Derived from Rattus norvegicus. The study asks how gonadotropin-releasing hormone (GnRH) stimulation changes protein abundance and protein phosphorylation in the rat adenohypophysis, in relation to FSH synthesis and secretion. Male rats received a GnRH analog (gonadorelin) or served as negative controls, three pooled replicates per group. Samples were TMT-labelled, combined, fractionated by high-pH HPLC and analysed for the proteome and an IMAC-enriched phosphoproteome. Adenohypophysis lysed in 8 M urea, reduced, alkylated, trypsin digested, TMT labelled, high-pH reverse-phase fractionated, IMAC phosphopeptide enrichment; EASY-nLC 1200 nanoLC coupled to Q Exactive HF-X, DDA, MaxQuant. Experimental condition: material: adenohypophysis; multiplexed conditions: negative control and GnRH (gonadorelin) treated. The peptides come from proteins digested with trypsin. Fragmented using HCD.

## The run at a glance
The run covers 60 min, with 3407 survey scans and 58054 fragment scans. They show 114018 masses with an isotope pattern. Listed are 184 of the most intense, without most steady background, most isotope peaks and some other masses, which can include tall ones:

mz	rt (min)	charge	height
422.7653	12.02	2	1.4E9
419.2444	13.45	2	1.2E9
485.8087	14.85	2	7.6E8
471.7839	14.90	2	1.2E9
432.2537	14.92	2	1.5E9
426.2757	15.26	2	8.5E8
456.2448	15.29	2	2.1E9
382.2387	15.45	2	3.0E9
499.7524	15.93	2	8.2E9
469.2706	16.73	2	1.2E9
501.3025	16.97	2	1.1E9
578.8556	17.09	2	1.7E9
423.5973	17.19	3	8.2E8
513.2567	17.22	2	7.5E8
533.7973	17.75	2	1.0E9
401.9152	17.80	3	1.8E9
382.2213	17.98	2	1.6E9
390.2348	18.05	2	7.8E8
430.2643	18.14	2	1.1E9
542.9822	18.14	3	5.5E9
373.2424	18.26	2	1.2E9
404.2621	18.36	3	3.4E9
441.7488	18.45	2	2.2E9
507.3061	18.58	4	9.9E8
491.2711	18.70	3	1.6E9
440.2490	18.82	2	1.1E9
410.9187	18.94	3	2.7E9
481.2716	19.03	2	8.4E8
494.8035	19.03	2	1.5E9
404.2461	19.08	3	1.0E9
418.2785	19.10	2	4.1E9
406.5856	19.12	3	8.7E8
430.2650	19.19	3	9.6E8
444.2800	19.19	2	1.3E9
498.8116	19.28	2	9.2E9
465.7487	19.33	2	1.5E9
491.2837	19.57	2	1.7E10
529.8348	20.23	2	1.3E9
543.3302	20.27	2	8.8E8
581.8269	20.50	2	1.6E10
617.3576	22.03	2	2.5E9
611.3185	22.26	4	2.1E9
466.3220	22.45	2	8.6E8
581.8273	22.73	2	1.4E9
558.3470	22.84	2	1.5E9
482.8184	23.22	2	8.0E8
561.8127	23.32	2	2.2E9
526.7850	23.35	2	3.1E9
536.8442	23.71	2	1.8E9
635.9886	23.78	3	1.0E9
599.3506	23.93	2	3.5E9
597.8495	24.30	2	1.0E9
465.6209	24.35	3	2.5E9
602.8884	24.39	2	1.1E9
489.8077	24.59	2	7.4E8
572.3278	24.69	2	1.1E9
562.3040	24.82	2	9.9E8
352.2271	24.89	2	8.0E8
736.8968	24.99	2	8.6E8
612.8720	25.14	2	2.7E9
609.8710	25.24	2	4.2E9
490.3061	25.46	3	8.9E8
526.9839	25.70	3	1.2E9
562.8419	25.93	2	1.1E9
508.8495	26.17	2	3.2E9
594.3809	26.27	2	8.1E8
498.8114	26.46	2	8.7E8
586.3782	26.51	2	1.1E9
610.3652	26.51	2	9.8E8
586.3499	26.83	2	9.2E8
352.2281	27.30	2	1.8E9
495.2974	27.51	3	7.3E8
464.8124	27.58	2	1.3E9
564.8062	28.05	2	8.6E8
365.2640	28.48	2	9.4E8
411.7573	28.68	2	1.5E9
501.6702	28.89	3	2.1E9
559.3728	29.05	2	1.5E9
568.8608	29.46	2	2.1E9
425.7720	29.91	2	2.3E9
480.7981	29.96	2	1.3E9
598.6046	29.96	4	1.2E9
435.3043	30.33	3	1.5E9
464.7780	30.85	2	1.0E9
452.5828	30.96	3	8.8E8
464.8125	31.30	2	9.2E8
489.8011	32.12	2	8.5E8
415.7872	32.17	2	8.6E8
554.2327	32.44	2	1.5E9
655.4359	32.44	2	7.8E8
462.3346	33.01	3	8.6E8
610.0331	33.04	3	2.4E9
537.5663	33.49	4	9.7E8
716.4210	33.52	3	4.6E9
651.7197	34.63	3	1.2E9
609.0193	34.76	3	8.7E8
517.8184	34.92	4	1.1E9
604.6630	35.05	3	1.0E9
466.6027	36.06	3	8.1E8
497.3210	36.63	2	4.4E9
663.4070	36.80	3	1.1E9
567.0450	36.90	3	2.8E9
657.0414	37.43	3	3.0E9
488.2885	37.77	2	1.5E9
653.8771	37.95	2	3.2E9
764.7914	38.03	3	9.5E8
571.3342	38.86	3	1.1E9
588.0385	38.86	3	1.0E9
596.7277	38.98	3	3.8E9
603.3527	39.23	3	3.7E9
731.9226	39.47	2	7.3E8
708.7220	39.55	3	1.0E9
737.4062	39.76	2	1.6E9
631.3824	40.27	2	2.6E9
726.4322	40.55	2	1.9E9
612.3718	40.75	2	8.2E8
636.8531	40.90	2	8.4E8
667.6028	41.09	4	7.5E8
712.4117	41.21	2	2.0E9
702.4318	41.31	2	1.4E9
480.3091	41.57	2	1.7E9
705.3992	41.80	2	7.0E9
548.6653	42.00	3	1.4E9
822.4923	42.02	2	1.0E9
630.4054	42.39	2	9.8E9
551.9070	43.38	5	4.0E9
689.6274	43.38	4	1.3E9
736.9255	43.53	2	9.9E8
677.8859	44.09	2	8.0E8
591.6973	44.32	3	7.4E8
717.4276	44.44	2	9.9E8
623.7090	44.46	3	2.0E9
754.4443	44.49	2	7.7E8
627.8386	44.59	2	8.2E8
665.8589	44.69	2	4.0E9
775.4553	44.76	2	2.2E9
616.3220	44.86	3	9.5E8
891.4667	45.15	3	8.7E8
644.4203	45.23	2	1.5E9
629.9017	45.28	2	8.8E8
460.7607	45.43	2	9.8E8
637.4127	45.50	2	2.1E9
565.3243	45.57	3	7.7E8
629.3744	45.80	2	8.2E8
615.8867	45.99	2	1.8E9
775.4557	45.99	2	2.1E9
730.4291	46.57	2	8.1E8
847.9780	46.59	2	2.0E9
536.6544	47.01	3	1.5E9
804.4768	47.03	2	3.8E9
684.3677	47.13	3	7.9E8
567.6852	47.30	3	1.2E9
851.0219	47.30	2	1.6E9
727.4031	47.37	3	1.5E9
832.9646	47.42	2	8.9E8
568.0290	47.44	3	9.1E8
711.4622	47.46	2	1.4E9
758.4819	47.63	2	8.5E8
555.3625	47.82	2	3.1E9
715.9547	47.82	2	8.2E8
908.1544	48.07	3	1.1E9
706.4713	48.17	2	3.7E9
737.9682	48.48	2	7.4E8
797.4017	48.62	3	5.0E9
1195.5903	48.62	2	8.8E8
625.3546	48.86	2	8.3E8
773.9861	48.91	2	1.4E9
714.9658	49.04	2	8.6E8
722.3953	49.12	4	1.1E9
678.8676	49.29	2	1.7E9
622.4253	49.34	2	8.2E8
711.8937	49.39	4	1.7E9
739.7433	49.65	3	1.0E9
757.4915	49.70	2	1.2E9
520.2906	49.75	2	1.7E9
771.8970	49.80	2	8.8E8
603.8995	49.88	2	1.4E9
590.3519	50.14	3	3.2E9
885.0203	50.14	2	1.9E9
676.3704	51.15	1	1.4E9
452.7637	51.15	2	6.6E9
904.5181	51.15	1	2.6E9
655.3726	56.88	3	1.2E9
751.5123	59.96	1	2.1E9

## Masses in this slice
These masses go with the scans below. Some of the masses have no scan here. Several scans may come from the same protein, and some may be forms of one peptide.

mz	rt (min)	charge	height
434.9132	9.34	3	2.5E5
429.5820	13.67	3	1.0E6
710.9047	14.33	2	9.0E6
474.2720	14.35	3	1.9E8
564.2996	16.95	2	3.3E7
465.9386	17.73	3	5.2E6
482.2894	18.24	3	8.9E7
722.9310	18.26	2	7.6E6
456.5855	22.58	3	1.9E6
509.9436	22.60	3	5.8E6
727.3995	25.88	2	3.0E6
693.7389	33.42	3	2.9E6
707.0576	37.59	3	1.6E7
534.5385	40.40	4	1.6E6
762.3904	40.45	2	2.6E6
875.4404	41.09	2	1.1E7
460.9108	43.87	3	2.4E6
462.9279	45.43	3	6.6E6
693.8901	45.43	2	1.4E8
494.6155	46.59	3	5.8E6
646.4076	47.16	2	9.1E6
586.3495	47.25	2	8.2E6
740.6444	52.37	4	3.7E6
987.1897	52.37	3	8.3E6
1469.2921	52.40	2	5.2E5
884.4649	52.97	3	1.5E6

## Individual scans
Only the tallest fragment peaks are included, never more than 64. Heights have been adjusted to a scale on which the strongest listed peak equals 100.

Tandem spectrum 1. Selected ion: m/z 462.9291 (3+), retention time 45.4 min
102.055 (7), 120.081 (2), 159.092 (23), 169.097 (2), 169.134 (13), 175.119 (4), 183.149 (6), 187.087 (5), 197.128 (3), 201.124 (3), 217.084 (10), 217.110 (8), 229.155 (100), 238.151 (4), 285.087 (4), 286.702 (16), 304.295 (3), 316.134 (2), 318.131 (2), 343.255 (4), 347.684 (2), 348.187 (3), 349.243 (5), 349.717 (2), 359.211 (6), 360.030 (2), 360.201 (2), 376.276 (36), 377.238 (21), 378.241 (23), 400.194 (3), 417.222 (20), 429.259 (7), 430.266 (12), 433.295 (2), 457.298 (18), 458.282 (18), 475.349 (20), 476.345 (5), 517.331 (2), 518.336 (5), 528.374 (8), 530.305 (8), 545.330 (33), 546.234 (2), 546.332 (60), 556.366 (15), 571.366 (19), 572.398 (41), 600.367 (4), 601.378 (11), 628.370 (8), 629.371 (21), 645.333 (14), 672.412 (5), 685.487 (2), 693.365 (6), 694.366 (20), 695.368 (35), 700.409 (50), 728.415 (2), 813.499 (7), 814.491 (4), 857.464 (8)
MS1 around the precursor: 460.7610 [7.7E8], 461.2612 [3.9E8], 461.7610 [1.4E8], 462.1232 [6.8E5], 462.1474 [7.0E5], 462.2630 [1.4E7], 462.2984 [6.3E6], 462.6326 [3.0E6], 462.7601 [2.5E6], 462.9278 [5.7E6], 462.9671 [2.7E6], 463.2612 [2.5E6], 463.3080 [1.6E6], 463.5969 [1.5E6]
Suggested sequence: (tmt)-LNVWDIGGQR
ID confidence: confident, 99%
Other contenders: none
Protein: ADP-ribosylation factor-like protein 3 (Arl3, P37996)
Ions assigned:
175.119 → y1
360.201 → y3
417.222 → y4
530.305 → y5
645.333 → y6
343.255 → b1
457.298 → b2
556.366 → b3
400.194 → y4-NH3
528.374 → a3
159.092 → immonium W

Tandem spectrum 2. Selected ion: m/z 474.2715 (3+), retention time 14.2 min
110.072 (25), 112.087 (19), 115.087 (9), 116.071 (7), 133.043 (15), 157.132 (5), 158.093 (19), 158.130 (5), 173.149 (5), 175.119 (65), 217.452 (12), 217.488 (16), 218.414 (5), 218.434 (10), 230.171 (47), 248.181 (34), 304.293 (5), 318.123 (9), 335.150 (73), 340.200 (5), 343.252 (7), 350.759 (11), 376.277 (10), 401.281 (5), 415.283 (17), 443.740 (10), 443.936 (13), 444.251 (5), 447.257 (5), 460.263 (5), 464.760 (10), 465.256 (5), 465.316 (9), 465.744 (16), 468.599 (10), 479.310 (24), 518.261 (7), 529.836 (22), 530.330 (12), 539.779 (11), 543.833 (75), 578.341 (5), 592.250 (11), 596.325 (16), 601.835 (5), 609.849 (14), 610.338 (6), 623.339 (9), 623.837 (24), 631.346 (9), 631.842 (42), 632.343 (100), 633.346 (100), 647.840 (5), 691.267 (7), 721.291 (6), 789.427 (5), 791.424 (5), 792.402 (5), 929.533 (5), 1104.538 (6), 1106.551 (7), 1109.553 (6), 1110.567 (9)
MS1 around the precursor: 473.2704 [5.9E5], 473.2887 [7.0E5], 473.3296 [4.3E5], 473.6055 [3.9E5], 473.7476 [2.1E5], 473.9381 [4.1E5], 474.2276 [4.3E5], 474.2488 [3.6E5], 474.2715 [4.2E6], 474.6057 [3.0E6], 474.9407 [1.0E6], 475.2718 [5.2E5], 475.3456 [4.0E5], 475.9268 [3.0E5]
Suggested sequence: (tmt)-LK(tmt)EQEC(cam)R
ID confidence: confident, 99%
Other contenders: none
Protein: V-type proton ATPase subunit (Atp6v0d1, Q5M7T6)
Ions assigned:
175.119 → y1
335.150 → y2
592.250 → y4
721.291 → y5
539.779 → y6++
343.252 → b1
350.759 → b2++
415.283 → b3++
479.310 → b4++
543.833 → b5++
158.093 → y1-NH3
318.123 → y2-NH3
468.599 → precursor-NH3+++
112.087 → immonium R-NH3
133.043 → immonium C(cam)
230.171 → intact tag

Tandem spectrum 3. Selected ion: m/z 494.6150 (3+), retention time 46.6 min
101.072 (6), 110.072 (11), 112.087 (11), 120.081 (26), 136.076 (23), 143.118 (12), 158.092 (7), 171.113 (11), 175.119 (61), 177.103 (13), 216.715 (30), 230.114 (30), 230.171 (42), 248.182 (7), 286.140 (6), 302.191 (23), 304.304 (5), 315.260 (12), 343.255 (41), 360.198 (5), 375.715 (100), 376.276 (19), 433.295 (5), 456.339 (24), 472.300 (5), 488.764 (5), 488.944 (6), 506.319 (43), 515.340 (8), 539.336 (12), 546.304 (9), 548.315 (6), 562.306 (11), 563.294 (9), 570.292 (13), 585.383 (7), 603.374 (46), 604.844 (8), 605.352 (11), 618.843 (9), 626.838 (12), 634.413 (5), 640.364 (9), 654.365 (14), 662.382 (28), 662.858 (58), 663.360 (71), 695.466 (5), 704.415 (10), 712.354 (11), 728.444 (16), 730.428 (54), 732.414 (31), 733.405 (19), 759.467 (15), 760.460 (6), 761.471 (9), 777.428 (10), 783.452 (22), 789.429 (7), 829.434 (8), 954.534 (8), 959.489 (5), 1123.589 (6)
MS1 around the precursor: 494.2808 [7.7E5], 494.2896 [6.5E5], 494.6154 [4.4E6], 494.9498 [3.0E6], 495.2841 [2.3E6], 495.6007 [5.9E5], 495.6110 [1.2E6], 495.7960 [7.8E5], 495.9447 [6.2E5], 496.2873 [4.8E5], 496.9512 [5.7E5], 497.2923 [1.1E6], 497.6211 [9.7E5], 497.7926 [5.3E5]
Suggested sequence: none found

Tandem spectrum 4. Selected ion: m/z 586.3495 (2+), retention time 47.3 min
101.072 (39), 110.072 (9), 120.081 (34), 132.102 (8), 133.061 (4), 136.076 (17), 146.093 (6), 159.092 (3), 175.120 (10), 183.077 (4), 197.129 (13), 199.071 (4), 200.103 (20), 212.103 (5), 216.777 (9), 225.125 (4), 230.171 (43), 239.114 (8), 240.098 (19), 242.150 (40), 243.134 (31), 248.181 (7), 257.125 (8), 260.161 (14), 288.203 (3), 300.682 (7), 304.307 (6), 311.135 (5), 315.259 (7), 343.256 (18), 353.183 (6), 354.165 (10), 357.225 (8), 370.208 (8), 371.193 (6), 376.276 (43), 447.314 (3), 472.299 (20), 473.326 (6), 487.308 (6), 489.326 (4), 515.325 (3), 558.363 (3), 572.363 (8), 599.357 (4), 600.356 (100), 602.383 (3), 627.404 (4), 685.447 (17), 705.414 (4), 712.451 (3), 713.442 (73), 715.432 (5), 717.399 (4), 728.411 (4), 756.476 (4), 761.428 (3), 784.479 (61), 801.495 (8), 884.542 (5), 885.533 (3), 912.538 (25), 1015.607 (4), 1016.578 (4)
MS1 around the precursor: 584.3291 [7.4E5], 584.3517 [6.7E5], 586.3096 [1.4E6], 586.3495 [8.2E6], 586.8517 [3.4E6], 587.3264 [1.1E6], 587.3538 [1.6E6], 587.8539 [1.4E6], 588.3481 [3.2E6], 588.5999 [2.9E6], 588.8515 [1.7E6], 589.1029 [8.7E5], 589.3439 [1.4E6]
Suggested sequence: (tmt)-IEQIAQQL
ID confidence: confident, 99%
Other contenders: none
Protein: DNA 5'-3' helicase (Ercc2, A0A8I6AH26)
Ions assigned:
132.102 → y1
260.161 → y2
343.256 → b1
472.299 → b2
600.356 → b3
713.442 → b4
784.479 → b5
912.538 → b6
242.150 → y2-H2O
243.134 → y2-NH3
370.208 → y3-H2O
371.193 → y3-NH3
315.259 → a1
572.363 → a3
685.447 → a4
884.542 → a6
200.103 → int. AQ
257.125 → int. QQ
101.072 → immonium Q
230.171 → intact tag

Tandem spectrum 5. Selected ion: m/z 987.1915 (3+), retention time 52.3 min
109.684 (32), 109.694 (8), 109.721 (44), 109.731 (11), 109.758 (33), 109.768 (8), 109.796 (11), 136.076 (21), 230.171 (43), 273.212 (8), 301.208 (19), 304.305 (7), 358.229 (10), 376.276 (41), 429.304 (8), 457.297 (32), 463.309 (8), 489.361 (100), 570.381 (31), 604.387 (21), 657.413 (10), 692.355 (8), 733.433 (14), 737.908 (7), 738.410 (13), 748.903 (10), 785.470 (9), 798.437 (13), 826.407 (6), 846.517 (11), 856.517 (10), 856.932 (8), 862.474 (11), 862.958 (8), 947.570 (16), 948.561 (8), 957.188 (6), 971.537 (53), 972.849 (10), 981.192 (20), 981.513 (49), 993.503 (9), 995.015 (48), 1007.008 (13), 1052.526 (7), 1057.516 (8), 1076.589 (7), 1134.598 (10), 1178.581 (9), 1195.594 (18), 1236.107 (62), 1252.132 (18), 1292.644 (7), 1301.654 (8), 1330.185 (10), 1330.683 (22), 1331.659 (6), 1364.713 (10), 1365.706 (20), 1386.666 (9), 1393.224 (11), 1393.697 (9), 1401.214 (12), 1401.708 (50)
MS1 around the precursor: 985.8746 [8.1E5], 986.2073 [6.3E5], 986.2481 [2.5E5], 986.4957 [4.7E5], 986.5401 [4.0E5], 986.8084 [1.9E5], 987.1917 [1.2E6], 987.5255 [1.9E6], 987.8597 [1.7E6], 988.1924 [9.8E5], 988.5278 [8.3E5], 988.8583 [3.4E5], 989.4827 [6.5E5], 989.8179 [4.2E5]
Suggested sequence: (tmt)-AGVLSQADYLNLVQC(cam)ETLEDLK(tmt), carrying a sodium ion in place of a proton (+21.982 Da) at an undetermined site
ID confidence: probable, 90%
Other contenders: none
Protein: V-type proton ATPase subunit (Atp6v0d1, Q5M7T6)
Ions assigned:
376.276 → y1
489.361 → y2
604.387 → y3
733.433 → y4
846.517 → y5
947.570 → y6
1386.666 → y9
856.932 → y12++
995.015 → y14++
1052.526 → y15++
1195.594 → y18++
1252.132 → y19++
1301.654 → y20++
1330.185 → y21++
301.208 → b1
358.229 → b2
457.297 → b3
570.381 → b4
657.413 → b5
785.470 → b6
856.517 → b7
971.537 → b8
1134.598 → b9
273.212 → a1
429.304 → a3
981.192 → precursor-H2O+++
981.513 → precursor-NH3+++
136.076 → immonium Y
230.171 → intact tag
1330.683 → y21++ isotope

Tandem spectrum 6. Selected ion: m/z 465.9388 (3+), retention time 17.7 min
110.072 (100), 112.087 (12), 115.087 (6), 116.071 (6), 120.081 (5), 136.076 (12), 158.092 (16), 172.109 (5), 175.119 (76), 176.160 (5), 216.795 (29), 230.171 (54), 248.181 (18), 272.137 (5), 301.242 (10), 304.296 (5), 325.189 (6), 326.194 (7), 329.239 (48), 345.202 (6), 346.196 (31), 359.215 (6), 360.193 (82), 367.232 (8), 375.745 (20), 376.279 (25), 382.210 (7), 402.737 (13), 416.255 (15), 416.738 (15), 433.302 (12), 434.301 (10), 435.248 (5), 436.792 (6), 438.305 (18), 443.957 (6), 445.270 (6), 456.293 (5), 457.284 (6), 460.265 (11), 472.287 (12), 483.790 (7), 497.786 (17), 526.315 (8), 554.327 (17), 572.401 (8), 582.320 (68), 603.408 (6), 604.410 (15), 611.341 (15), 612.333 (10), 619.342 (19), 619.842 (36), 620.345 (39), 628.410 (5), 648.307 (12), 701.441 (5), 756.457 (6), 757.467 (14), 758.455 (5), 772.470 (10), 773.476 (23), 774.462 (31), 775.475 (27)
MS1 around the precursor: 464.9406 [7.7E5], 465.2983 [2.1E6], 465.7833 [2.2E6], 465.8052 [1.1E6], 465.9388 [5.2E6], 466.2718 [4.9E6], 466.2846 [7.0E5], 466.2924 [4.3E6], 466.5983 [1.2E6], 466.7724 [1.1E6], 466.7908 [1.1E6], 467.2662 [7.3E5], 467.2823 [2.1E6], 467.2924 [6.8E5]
Suggested sequence: (tmt)-DK(tmt)EYLNR
ID confidence: probable, 95%
Other contenders: none
Protein: Progesterone immunomodulatory binding factor 1 (Pibf1, D3ZU21)
Ions assigned:
175.119 → y1
526.315 → y6++
345.202 → b1
416.255 → b3++
497.786 → b4++
554.327 → b5++
611.341 → b6++
158.092 → y1-NH3
272.137 → y2-NH3
460.265 → precursor-NH3+++
112.087 → immonium R-NH3
136.076 → immonium Y
230.171 → intact tag

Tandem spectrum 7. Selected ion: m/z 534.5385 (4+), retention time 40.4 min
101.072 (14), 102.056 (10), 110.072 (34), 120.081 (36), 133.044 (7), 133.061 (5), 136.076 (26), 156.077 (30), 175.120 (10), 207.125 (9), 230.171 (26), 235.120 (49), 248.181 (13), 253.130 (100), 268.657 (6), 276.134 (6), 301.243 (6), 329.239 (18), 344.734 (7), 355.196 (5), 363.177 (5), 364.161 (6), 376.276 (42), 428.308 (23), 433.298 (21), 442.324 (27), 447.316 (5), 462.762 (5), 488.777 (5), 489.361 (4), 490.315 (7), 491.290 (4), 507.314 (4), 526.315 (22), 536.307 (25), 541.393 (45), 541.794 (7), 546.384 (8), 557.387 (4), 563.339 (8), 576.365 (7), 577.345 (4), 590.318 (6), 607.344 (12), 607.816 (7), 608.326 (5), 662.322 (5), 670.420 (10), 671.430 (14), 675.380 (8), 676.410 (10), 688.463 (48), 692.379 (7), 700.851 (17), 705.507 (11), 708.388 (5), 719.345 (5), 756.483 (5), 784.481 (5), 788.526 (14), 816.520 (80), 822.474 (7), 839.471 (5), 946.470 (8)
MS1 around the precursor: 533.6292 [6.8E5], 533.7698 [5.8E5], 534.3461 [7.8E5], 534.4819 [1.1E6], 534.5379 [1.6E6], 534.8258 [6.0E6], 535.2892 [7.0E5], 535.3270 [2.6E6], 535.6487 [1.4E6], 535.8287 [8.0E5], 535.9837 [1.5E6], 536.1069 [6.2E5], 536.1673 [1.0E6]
Suggested sequence: (tmt)-VLPMNTGVEAGETAC(cam)K(tmt)
ID confidence: probable, 90%
Other contenders: none
Protein: Ornithine aminotransferase, mitochondrial (Oat, P04182)
Ions assigned:
376.276 → y1
536.307 → y2
268.657 → y2++
607.344 → y3
708.388 → y4
329.239 → b1
442.324 → b2
670.420 → b4
590.318 → y3-NH3
301.243 → a1
102.056 → immonium E
133.044 → immonium C(cam)
230.171 → intact tag

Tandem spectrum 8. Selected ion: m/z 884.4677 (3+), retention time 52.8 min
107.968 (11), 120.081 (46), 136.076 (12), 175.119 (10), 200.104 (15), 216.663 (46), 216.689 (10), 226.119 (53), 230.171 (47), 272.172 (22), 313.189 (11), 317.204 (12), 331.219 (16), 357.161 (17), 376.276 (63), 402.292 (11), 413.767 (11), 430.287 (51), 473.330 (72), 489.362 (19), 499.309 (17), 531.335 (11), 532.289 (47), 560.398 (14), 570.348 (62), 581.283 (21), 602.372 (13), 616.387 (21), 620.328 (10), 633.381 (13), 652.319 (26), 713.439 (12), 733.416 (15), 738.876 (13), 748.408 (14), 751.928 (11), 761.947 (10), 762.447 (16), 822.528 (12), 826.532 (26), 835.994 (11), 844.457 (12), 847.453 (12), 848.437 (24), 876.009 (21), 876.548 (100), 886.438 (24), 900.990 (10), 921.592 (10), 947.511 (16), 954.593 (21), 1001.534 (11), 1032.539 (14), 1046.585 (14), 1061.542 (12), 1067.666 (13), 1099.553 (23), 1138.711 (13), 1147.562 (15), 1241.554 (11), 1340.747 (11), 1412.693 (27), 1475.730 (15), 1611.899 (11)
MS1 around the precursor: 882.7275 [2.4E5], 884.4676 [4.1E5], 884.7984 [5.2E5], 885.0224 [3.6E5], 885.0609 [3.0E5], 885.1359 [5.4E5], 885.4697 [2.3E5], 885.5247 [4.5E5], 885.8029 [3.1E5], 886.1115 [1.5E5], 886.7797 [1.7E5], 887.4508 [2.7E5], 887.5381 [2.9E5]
Suggested sequence: (tmt)-SLVSPIPSPTGTISVPN(deam)SC(cam)PASPR
ID confidence: possible, 50%
Other contenders: (tmt)-SLVSPIPSPTGTISVPNSC(cam)PASPR via the M+1 peak (unlikely, 10%)
Either deamidation, or the instrument picked a heavier isotope.
Protein: Forkhead box protein K1 (Foxk1, D3ZU55), if the peptide is right
Ions assigned, taking the likeliest candidate:
175.119 → y1
272.172 → y2
317.204 → b1
430.287 → b2
616.387 → b4
713.439 → b5
826.532 → b6
402.292 → a2
230.171 → intact tag

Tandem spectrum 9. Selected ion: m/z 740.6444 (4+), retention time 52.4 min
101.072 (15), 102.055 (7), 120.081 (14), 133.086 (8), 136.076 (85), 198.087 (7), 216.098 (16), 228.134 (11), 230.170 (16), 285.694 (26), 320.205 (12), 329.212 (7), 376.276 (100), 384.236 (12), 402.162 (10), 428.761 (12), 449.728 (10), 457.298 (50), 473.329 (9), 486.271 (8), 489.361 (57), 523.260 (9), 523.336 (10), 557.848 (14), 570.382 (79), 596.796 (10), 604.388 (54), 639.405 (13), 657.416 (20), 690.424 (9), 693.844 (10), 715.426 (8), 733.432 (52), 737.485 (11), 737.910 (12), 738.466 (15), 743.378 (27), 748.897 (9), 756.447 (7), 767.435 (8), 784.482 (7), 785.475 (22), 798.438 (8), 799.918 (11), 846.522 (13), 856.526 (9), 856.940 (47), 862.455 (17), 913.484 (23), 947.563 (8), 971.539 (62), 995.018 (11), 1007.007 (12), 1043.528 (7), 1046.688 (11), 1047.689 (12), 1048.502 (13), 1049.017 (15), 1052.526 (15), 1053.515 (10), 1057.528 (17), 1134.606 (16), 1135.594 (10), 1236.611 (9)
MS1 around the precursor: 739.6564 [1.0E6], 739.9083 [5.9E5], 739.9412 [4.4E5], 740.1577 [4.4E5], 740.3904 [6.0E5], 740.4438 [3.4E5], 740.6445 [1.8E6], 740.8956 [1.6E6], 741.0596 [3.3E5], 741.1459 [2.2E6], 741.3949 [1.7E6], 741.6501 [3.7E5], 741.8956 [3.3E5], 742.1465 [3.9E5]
The same neutral mass as scan 5, in a different charge state and at about the same time. Recurring here: that scan's y2, y3, y4, y5, y6, y12++, y14++ and y15++.
Suggested sequence: (tmt)-AGVLSQADYLNLVQC(cam)ETLEDLK(tmt) with a sodium ion in place of a proton (+21.982 Da); the site is not settled
ID confidence: probable, 90%
Other contenders: none
Protein: V-type proton ATPase subunit (Atp6v0d1, Q5M7T6)
Ions assigned:
376.276 → y1
489.361 → y2
604.388 → y3
733.432 → y4
846.522 → y5
947.563 → y6
693.844 → y9++
743.378 → y10++
799.918 → y11++
856.940 → y12++
913.484 → y13++
995.018 → y14++
1052.526 → y15++
457.298 → b3
570.382 → b4
657.416 → b5
785.475 → b6
971.539 → b8
1134.606 → b9
715.426 → y4-H2O
1043.528 → y15-H2O++
639.405 → b5-H2O
198.087 → int. SQ-H2O
216.098 → int. SQ
228.134 → int. LN
402.162 → int. SQAD
101.072 → immonium Q
102.055 → immonium E
136.076 → immonium Y
230.170 → intact tag

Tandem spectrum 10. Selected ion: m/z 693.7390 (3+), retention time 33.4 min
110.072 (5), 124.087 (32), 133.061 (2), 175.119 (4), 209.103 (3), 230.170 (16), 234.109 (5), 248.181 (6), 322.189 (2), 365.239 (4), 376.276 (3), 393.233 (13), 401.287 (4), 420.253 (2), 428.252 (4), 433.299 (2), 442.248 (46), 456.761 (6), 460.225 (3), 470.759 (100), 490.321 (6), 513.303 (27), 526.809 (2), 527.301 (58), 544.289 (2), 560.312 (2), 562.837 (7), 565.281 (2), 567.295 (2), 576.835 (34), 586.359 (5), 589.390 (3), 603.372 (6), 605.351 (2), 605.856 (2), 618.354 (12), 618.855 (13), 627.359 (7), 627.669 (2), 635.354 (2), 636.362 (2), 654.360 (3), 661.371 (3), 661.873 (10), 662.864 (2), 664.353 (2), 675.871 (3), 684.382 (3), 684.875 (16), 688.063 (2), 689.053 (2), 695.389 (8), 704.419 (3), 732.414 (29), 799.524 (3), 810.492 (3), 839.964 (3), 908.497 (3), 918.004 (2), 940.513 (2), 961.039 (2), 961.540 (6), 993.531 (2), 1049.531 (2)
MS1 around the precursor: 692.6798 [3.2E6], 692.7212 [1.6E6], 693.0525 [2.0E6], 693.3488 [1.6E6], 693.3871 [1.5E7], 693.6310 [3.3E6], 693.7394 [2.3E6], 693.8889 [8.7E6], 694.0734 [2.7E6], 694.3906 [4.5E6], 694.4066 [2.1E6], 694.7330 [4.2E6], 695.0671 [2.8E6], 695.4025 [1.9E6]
Suggested sequence: no peptide assigned

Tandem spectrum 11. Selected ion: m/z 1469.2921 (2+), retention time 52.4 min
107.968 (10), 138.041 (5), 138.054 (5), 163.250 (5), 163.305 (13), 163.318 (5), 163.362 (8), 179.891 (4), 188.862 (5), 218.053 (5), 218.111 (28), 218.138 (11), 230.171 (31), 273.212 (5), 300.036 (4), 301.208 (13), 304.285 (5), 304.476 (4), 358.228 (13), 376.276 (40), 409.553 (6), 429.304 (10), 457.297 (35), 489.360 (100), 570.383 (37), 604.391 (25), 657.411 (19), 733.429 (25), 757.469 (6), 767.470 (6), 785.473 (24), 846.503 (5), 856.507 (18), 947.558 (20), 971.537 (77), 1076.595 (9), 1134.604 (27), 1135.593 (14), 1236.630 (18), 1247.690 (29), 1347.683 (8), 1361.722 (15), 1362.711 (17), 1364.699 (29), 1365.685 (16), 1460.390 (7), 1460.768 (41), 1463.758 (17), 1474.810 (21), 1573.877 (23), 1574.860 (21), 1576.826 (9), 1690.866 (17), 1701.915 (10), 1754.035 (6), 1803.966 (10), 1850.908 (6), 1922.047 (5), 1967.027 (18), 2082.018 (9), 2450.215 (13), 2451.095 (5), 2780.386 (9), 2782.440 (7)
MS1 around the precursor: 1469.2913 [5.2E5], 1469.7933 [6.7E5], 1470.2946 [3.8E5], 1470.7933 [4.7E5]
Against scan 9, the neutral mass is about 21.98 Da lighter. Shared peaks include that scan's b8, b9, y1, y2, y3, y4, y5 and y6.
Suggested sequence: (tmt)-AGVLSQADYLNLVQC(cam)ETLEDLK(tmt)
ID confidence: confident, 99%
Other contenders: none
Protein: V-type proton ATPase subunit (Atp6v0d1, Q5M7T6)
Ions assigned:
376.276 → y1
489.360 → y2
604.391 → y3
733.429 → y4
846.503 → y5
947.558 → y6
1076.595 → y7
1236.630 → y8
1364.699 → y9
1463.758 → y10
1576.826 → y11
1690.866 → y12
1803.966 → y13
1967.027 → y14
301.208 → b1
358.228 → b2
457.297 → b3
570.383 → b4
657.411 → b5
785.473 → b6
856.507 → b7
971.537 → b8
1134.604 → b9
1247.690 → b10
1361.722 → b11
1474.810 → b12
1573.877 → b13
1701.915 → b14
1347.683 → y9-NH3
767.470 → b6-H2O
273.212 → a1
429.304 → a3
1460.768 → precursor-NH3++
230.171 → intact tag

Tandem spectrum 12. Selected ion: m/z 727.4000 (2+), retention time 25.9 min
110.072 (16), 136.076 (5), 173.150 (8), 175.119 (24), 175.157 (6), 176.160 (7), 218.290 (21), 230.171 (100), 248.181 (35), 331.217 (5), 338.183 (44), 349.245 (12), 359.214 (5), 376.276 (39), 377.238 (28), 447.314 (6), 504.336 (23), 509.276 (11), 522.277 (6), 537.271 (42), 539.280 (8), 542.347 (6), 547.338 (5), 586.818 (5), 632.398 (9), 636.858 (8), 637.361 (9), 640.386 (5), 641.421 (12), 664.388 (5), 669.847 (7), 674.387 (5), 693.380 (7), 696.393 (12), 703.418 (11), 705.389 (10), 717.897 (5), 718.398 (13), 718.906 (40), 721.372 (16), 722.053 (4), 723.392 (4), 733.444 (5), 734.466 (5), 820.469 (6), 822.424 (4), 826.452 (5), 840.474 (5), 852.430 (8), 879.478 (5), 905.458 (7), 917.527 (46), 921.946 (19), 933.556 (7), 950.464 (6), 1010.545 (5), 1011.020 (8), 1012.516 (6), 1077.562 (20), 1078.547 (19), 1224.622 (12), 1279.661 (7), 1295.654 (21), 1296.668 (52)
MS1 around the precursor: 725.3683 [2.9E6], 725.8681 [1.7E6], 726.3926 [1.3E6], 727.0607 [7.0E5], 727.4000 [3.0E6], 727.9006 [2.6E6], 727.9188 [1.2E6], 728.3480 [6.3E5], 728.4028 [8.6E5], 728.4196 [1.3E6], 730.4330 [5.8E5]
Suggested sequence: (tmt)-FC(cam)PSTQGAK(tmt)
ID confidence: confident, 99%
Other contenders: none
Protein: F-box only protein 30 (Fbxo30, Q5XI67)
Ions assigned:
376.276 → y1
447.314 → y2
504.336 → y3
632.398 → y4
733.444 → y5
820.469 → y6
917.527 → y7
1077.562 → y8
539.280 → y8++
377.238 → b1
537.271 → b2
950.464 → b6
349.245 → a1
509.276 → a2
718.398 → precursor-H2O++
230.171 → intact tag

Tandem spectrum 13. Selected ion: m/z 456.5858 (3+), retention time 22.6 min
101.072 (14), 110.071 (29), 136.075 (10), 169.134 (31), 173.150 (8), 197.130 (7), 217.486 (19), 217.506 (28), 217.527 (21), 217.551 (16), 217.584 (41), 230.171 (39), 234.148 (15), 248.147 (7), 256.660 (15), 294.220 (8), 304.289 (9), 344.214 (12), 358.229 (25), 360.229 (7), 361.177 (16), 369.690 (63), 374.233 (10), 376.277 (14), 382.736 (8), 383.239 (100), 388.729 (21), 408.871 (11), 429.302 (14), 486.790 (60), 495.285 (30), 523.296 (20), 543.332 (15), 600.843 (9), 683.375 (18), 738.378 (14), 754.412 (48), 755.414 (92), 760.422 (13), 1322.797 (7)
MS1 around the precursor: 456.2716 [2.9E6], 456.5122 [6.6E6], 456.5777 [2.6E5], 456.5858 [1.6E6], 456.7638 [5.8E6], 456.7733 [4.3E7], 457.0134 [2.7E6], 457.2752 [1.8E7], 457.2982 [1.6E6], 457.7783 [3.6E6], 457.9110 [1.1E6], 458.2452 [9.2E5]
Suggested sequence: no peptide assigned

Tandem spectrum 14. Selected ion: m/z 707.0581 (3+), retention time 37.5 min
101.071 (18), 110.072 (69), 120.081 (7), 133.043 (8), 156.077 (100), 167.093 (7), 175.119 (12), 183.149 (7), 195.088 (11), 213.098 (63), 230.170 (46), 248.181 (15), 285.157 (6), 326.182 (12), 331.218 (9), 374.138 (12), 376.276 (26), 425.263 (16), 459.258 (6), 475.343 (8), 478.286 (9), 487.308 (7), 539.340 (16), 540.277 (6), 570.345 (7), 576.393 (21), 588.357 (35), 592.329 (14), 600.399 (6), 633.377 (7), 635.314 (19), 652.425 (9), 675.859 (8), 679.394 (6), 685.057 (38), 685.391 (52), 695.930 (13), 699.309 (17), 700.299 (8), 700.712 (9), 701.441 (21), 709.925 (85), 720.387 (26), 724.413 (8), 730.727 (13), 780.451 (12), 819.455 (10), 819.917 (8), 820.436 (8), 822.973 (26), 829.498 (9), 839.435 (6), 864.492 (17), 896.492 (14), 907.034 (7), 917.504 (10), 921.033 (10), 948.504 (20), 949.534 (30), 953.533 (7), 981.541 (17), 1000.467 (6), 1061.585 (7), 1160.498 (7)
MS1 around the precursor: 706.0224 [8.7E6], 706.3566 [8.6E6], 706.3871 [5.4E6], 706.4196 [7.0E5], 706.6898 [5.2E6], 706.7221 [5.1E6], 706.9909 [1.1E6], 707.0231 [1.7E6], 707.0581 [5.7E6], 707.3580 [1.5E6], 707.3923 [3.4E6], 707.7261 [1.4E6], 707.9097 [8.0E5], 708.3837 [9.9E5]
Suggested sequence: (tmt)-IQQEFAGPTEHIYK(tmt)
ID confidence: possible, 55%
Other contenders: (tmt)-SSLAPRHHNNLHHGRR via the M+1 peak (unlikely, 5%)
The evidence is split between these peptides.
Protein: CDK5 regulatory subunit-associated protein 2 (Cdk5rap2, Q9JLH5), if the peptide is right
Ions assigned, taking the likeliest candidate:
376.276 → y1
539.340 → y2
652.425 → y3
101.071 → immonium Q
110.072 → immonium H
120.081 → immonium F
230.170 → intact tag
Probable second peptide in the scan: (tmt)-SLGTIQQC(cam)C(cam)DAIDHLR (3+, m/z 706.02): y1 175.119, y3 425.263, b3 487.308, b4 588.357, b5 701.441, y6 724.413, b6 829.498, y7 839.435

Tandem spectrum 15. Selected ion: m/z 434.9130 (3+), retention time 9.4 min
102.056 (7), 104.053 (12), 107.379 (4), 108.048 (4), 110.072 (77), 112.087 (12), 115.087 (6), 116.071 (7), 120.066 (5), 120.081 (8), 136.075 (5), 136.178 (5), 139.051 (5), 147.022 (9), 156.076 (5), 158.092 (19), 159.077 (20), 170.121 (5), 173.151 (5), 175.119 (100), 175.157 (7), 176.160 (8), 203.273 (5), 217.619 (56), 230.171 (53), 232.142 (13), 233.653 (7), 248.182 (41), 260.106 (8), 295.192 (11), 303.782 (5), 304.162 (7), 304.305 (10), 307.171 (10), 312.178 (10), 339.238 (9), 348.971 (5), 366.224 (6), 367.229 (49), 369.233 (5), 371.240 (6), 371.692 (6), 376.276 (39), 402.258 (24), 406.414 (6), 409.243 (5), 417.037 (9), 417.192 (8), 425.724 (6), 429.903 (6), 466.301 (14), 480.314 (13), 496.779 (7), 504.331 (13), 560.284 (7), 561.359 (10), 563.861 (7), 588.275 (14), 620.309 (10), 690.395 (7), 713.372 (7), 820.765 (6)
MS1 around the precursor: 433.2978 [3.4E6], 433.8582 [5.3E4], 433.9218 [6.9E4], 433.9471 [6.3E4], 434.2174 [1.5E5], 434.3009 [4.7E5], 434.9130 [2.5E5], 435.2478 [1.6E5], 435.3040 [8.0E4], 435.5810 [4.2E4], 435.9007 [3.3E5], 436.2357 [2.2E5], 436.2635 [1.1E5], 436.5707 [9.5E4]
Suggested sequence: (tmt)-HVM(ox)EGQK(tmt)
ID confidence: confident, 99%
Other contenders: none
Protein: Transcriptional regulator Kaiso (Zbtb33, A6JMJ5)
Ions assigned:
376.276 → y1
504.331 → y2
561.359 → y3
690.395 → y4
367.229 → b1
466.301 → b2
233.653 → b2++
307.171 → b3++
371.692 → b4++
339.238 → a1
102.056 → immonium E
104.053 → immonium M
110.072 → immonium H
230.171 → intact tag

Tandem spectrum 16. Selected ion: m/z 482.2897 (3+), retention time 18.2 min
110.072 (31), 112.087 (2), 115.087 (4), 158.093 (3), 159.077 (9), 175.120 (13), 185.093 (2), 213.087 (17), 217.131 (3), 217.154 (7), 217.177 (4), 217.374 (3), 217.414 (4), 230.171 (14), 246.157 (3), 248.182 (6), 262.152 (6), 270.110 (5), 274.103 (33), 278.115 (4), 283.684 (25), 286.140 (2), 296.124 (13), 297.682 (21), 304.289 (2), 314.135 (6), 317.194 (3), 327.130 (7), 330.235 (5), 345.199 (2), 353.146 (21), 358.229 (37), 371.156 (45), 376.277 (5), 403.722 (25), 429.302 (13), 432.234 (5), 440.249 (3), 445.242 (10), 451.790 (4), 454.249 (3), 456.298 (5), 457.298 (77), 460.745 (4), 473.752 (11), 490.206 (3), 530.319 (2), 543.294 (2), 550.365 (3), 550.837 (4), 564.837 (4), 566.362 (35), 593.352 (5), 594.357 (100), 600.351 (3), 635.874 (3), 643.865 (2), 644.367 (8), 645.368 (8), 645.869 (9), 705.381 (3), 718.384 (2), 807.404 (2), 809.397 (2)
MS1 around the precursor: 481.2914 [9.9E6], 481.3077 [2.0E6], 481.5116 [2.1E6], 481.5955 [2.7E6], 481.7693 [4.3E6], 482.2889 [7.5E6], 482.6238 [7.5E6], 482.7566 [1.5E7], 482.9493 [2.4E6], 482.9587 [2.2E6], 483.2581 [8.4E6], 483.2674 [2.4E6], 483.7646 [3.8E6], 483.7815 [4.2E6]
Suggested sequence: (tmt)-DSLK(tmt)PEAAR
ID confidence: probable, 90%
Other contenders: none
Protein: Thimet oligopeptidase (Thop1, P24155)
Ions assigned:
175.120 → y1
246.157 → y2
317.194 → y3
543.294 → y5
550.837 → y8++
345.199 → b1
432.234 → b2
451.790 → b4++
564.837 → b6++
600.351 → b7++
635.874 → b8++
158.093 → y1-NH3
112.087 → immonium R-NH3
230.171 → intact tag

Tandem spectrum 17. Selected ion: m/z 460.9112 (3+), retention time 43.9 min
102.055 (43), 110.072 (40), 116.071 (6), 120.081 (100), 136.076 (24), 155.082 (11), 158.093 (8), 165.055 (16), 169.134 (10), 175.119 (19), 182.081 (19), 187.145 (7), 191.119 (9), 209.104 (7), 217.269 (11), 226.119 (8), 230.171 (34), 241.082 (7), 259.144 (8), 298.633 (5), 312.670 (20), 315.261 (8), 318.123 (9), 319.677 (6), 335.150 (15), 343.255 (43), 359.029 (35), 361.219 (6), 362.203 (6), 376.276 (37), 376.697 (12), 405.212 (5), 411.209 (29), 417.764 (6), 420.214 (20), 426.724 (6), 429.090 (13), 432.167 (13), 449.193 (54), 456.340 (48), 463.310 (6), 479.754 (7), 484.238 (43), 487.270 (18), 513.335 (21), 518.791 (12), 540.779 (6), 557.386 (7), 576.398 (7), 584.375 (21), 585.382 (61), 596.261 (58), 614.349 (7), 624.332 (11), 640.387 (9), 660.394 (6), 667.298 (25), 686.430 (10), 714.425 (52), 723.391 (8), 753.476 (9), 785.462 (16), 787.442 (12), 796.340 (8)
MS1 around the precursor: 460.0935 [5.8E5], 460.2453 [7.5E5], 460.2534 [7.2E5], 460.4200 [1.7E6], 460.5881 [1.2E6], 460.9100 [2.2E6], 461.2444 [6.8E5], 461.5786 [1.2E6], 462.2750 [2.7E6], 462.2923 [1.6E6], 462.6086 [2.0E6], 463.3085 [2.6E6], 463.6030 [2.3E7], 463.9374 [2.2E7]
Suggested sequence: (tmt)-LLEEAFNC(cam)R
ID confidence: confident, 99%
Other contenders: none
Protein: Thimet oligopeptidase (Thop1, P24155)
Ions assigned:
175.119 → y1
335.150 → y2
449.193 → y3
596.261 → y4
298.633 → y4++
667.298 → y5
796.340 → y6
343.255 → b1
456.340 → b2
585.382 → b3
714.425 → b4
785.462 → b5
158.093 → y1-NH3
318.123 → y2-NH3
432.167 → y3-NH3
315.261 → a1
557.386 → a3
686.430 → a4
102.055 → immonium E
120.081 → immonium F
230.171 → intact tag

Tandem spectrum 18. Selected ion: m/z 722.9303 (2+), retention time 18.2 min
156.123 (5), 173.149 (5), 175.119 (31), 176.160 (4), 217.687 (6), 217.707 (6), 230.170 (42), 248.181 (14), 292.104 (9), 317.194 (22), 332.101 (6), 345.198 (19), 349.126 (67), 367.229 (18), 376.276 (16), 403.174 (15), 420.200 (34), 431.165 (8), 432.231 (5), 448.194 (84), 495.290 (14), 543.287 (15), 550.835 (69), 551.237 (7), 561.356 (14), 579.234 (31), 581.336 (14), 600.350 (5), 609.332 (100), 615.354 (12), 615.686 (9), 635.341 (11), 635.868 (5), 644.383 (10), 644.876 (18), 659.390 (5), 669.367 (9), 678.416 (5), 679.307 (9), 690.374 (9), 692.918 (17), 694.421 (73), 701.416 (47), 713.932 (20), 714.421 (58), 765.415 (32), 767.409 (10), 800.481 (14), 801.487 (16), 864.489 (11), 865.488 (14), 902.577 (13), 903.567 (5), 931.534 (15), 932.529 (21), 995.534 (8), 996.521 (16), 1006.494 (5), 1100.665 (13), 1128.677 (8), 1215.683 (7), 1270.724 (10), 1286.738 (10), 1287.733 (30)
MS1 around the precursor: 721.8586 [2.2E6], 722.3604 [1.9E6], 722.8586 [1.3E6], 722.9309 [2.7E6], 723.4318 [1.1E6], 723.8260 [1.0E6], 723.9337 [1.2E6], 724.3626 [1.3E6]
The same neutral mass as scan 16, in a different charge state and at about the same time. The peaks in common include scan 16's b1, b2, b7++, b8++, y1, y3, y5 and y8++.
Suggested sequence: (tmt)-DSLK(tmt)PEAAR
ID confidence: confident, 99%
Other contenders: none
Protein: Thimet oligopeptidase (Thop1, P24155)
Ions assigned:
175.119 → y1
317.194 → y3
543.287 → y5
1100.665 → y8
550.835 → y8++
345.198 → b1
432.231 → b2
902.577 → b4
1128.677 → b6
600.350 → b7++
1270.724 → b8
635.868 → b8++
713.932 → precursor-H2O++
714.421 → precursor-NH3++
230.170 → intact tag

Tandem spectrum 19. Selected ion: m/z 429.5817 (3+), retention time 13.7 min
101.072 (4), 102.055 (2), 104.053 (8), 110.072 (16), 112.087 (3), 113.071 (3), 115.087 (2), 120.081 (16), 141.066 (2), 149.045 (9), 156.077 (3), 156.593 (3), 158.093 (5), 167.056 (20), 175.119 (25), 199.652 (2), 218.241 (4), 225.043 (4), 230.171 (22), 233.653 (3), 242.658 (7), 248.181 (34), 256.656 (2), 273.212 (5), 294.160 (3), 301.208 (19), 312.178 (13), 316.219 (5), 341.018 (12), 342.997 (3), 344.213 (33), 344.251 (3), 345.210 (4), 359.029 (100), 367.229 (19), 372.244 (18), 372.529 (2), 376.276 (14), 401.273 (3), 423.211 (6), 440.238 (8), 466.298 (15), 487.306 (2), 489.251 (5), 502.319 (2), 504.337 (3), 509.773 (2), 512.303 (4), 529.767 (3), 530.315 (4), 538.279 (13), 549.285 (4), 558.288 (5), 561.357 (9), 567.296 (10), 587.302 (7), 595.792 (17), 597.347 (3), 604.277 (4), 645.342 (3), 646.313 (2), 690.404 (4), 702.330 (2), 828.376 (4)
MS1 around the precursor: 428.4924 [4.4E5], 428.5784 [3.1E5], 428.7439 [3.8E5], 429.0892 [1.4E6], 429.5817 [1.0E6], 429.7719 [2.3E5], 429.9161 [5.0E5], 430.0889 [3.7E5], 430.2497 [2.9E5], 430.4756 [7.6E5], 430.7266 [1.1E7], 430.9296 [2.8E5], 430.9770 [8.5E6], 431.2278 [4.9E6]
Relative to scan 15, this peptide measures about 15.99 Da lighter. Recurring here: that scan's b1, b2, b2++, y1, y2, y3 and y4.
Suggested sequence: (tmt)-HVMEGQK(tmt)
ID confidence: confident, 99%
Other contenders: none
Protein: Transcriptional regulator Kaiso (Zbtb33, A6JMJ5)
Ions assigned:
376.276 → y1
504.337 → y2
561.357 → y3
690.404 → y4
367.229 → b1
466.298 → b2
233.653 → b2++
487.306 → y2-NH3
101.072 → immonium Q
102.055 → immonium E
104.053 → immonium M
110.072 → immonium H
230.171 → intact tag

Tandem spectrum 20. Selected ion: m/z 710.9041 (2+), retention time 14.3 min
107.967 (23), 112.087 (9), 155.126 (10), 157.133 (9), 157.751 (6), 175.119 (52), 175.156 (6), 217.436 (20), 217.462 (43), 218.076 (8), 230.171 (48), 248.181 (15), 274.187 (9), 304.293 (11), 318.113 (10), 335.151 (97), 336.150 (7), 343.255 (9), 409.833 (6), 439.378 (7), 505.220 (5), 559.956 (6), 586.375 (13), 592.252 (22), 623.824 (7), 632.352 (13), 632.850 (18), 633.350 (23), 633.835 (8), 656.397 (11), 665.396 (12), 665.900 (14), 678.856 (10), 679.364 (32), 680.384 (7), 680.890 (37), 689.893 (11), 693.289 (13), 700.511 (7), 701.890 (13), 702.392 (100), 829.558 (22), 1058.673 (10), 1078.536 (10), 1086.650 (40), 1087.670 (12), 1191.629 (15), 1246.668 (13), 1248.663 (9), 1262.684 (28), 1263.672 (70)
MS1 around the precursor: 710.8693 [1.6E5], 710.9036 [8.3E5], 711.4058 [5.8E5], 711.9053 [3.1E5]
The same neutral mass as scan 2, in a different charge state and at about the same time. Recurring here: scan 2's b1, y1, y2 and y4.
Suggested sequence: (tmt)-LK(tmt)EQEC(cam)R
ID confidence: probable, 95%
Other contenders: none
Protein: V-type proton ATPase subunit (Atp6v0d1, Q5M7T6)
Ions assigned:
175.119 → y1
335.151 → y2
592.252 → y4
1078.536 → y6
343.255 → b1
700.511 → b2
829.558 → b3
1086.650 → b5
1246.668 → b6
701.890 → precursor-H2O++
702.392 → precursor-NH3++
112.087 → immonium R-NH3
230.171 → intact tag

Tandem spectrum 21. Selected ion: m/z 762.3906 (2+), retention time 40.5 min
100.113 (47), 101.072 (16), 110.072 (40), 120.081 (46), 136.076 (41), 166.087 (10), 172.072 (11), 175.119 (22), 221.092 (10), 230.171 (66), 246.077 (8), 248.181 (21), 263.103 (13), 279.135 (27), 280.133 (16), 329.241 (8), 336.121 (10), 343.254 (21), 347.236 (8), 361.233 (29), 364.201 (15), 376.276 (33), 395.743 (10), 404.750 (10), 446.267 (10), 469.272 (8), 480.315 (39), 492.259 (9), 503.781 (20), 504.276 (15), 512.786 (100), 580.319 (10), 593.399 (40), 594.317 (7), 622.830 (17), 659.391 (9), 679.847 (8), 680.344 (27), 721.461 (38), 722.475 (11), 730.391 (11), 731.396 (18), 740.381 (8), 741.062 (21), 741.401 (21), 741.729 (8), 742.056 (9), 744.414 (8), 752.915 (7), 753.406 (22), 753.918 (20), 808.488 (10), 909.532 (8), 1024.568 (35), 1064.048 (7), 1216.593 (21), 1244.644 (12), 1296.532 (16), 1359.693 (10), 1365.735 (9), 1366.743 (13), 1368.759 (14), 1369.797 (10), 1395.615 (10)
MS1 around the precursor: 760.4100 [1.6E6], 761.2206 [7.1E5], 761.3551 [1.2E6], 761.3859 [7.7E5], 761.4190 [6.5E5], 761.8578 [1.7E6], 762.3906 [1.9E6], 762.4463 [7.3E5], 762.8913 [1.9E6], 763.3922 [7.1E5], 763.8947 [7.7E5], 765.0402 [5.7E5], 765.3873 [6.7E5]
Suggested sequence: (tmt)-LHLQSTDYGNF
ID confidence: confident, 99%
Other contenders: none
Protein: V-type proton ATPase subunit (Atp6v0d1, Q5M7T6)
Ions assigned:
166.087 → y1
280.133 → y2
343.254 → b1
480.315 → b2
593.399 → b3
721.461 → b4
808.488 → b5
404.750 → b5++
909.532 → b6
1024.568 → b7
512.786 → b7++
594.317 → b8++
1244.644 → b9
622.830 → b9++
679.847 → b10++
263.103 → y2-NH3
395.743 → b5-H2O++
446.267 → b6-H2O++
503.781 → b7-H2O++
504.276 → b7-NH3++
172.072 → int. GN
221.092 → int. YG
336.121 → int. DYG
101.072 → immonium Q
110.072 → immonium H
120.081 → immonium F
136.076 → immonium Y
230.171 → intact tag

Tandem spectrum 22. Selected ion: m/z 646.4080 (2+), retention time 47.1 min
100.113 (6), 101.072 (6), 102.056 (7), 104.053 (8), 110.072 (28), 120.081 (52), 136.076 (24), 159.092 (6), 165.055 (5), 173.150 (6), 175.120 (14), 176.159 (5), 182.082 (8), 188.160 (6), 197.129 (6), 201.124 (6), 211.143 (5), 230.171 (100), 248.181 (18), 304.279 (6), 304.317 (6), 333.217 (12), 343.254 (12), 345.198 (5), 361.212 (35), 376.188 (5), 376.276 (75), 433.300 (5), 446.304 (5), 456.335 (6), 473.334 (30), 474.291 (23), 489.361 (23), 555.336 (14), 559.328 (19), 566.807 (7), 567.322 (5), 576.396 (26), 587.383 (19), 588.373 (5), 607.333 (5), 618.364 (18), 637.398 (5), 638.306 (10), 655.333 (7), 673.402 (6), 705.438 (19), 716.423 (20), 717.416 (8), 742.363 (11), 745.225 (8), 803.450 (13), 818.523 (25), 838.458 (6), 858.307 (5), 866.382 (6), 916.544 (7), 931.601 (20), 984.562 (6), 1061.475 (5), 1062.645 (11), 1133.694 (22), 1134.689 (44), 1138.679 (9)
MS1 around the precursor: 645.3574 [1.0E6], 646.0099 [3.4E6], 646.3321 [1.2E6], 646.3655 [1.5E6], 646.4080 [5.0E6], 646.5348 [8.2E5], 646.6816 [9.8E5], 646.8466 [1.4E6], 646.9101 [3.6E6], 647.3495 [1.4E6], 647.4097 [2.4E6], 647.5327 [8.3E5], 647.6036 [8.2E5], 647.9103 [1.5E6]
Suggested sequence: (tmt)-MLLESLK(tmt)
ID confidence: confident, 99%
Other contenders: none
Protein: F-box only protein 30 (Fbxo30, Q5XI67)
Ions assigned:
376.276 → y1
489.361 → y2
576.396 → y3
705.438 → y4
818.523 → y5
931.601 → y6
361.212 → b1
474.291 → b2
587.383 → b3
716.423 → b4
803.450 → b5
916.544 → b6
333.217 → a1
446.304 → a2
637.398 → precursor-H2O++
102.056 → immonium E
104.053 → immonium M
230.171 → intact tag

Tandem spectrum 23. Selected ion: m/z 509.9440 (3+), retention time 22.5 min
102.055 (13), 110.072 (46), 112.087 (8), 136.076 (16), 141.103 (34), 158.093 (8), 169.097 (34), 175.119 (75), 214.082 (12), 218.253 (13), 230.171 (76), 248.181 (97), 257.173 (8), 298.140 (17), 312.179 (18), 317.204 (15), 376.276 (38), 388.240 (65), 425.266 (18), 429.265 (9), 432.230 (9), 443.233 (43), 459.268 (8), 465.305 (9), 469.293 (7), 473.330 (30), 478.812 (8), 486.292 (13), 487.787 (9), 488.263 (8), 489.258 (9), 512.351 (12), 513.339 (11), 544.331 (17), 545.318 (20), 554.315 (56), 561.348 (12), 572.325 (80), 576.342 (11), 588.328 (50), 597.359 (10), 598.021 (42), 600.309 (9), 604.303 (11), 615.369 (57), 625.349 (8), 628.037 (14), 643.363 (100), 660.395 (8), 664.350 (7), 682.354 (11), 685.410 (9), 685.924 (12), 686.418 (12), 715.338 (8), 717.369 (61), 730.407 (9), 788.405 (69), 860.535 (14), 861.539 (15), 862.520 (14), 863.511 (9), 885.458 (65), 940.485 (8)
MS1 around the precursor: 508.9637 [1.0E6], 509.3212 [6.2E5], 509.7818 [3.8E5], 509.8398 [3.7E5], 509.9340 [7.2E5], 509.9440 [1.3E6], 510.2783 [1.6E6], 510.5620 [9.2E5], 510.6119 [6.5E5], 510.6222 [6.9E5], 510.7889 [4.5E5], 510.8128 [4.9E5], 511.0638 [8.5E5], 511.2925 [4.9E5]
Suggested sequence: (tmt)-SAPSAPAEYIHR
ID confidence: confident, 99%
Other contenders: none
Protein: ATP-dependent RNA helicase (Ddx31, A6JTQ2)
Ions assigned:
175.119 → y1
312.179 → y2
425.266 → y3
588.328 → y4
717.369 → y5
788.405 → y6
885.458 → y7
443.233 → y7++
317.204 → b1
388.240 → b2
572.325 → b4
643.363 → b5
940.485 → b8
158.093 → y1-NH3
554.315 → b4-H2O
625.349 → b5-H2O
544.331 → a4
615.369 → a5
141.103 → int. AP-CO
169.097 → int. AP
298.140 → int. PAE
102.055 → immonium E
110.072 → immonium H
112.087 → immonium R-NH3
136.076 → immonium Y
230.171 → intact tag

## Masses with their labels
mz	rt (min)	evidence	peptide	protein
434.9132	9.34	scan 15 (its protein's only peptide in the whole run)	(tmt)-HVM(ox)EGQK(tmt)	Zbtb33 (rests on one peptide)
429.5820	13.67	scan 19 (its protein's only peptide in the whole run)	(tmt)-HVMEGQK(tmt)	Zbtb33 (rests on one peptide)
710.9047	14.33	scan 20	(tmt)-LK(tmt)EQEC(cam)R	Atp6v0d1
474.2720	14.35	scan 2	(tmt)-LK(tmt)EQEC(cam)R	Atp6v0d1
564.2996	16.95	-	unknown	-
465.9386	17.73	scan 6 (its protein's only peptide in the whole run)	(tmt)-DK(tmt)EYLNR	Pibf1 (rests on one peptide)
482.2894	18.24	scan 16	(tmt)-DSLK(tmt)PEAAR	Thop1
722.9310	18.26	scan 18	(tmt)-DSLK(tmt)PEAAR	Thop1
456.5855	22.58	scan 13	unknown	-
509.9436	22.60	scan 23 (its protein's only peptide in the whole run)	(tmt)-SAPSAPAEYIHR	Ddx31 (rests on one peptide)
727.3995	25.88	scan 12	(tmt)-FC(cam)PSTQGAK(tmt)	Fbxo30
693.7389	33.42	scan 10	unknown	-
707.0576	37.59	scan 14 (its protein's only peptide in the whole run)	(tmt)-IQQEFAGPTEHIYK(tmt) (uncertain)	Cdk5rap2, if the peptide is right (rests on one peptide)
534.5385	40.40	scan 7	(tmt)-VLPMNTGVEAGETAC(cam)K(tmt)	Oat
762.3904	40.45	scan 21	(tmt)-LHLQSTDYGNF	Atp6v0d1
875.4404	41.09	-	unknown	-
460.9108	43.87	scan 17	(tmt)-LLEEAFNC(cam)R	Thop1
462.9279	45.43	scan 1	(tmt)-LNVWDIGGQR	Arl3
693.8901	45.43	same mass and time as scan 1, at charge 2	(tmt)-LNVWDIGGQR	Arl3
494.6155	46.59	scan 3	unknown	-
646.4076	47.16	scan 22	(tmt)-MLLESLK(tmt)	Fbxo30
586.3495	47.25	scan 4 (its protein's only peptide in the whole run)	(tmt)-IEQIAQQL	Ercc2 (rests on one peptide)
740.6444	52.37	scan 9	(tmt)-AGVLSQADYLNLVQC(cam)ETLEDLK(tmt), carrying a sodium ion in place of a proton (+21.982 Da) at an undetermined site	Atp6v0d1
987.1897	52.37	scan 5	(tmt)-AGVLSQADYLNLVQC(cam)ETLEDLK(tmt) + a sodium ion in place of a proton (+21.982 Da) (site open)	Atp6v0d1
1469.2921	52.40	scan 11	(tmt)-AGVLSQADYLNLVQC(cam)ETLEDLK(tmt)	Atp6v0d1
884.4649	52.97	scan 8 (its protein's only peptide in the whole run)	(tmt)-SLVSPIPSPTGTISVPN(deam)SC(cam)PASPR (uncertain)	Foxk1, if the peptide is right (rests on one peptide)

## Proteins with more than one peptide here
- Scans 2, 5, 9, 11, 20 and 21: 3 peptides of V-type proton ATPase subunit (Atp6v0d1, Q5M7T6). These scans cover residues 25-57 and 321-327 of its 351 residues.
- Scans 12 and 22: 2 peptides of F-box only protein 30 (Fbxo30, Q5XI67). These scans cover residues 132-138 and 566-574 of its 742 residues.
- Scans 16, 17 and 18: 2 peptides of Thimet oligopeptidase (Thop1, P24155). These scans cover residues 132-140 and 239-247 of its 687 residues.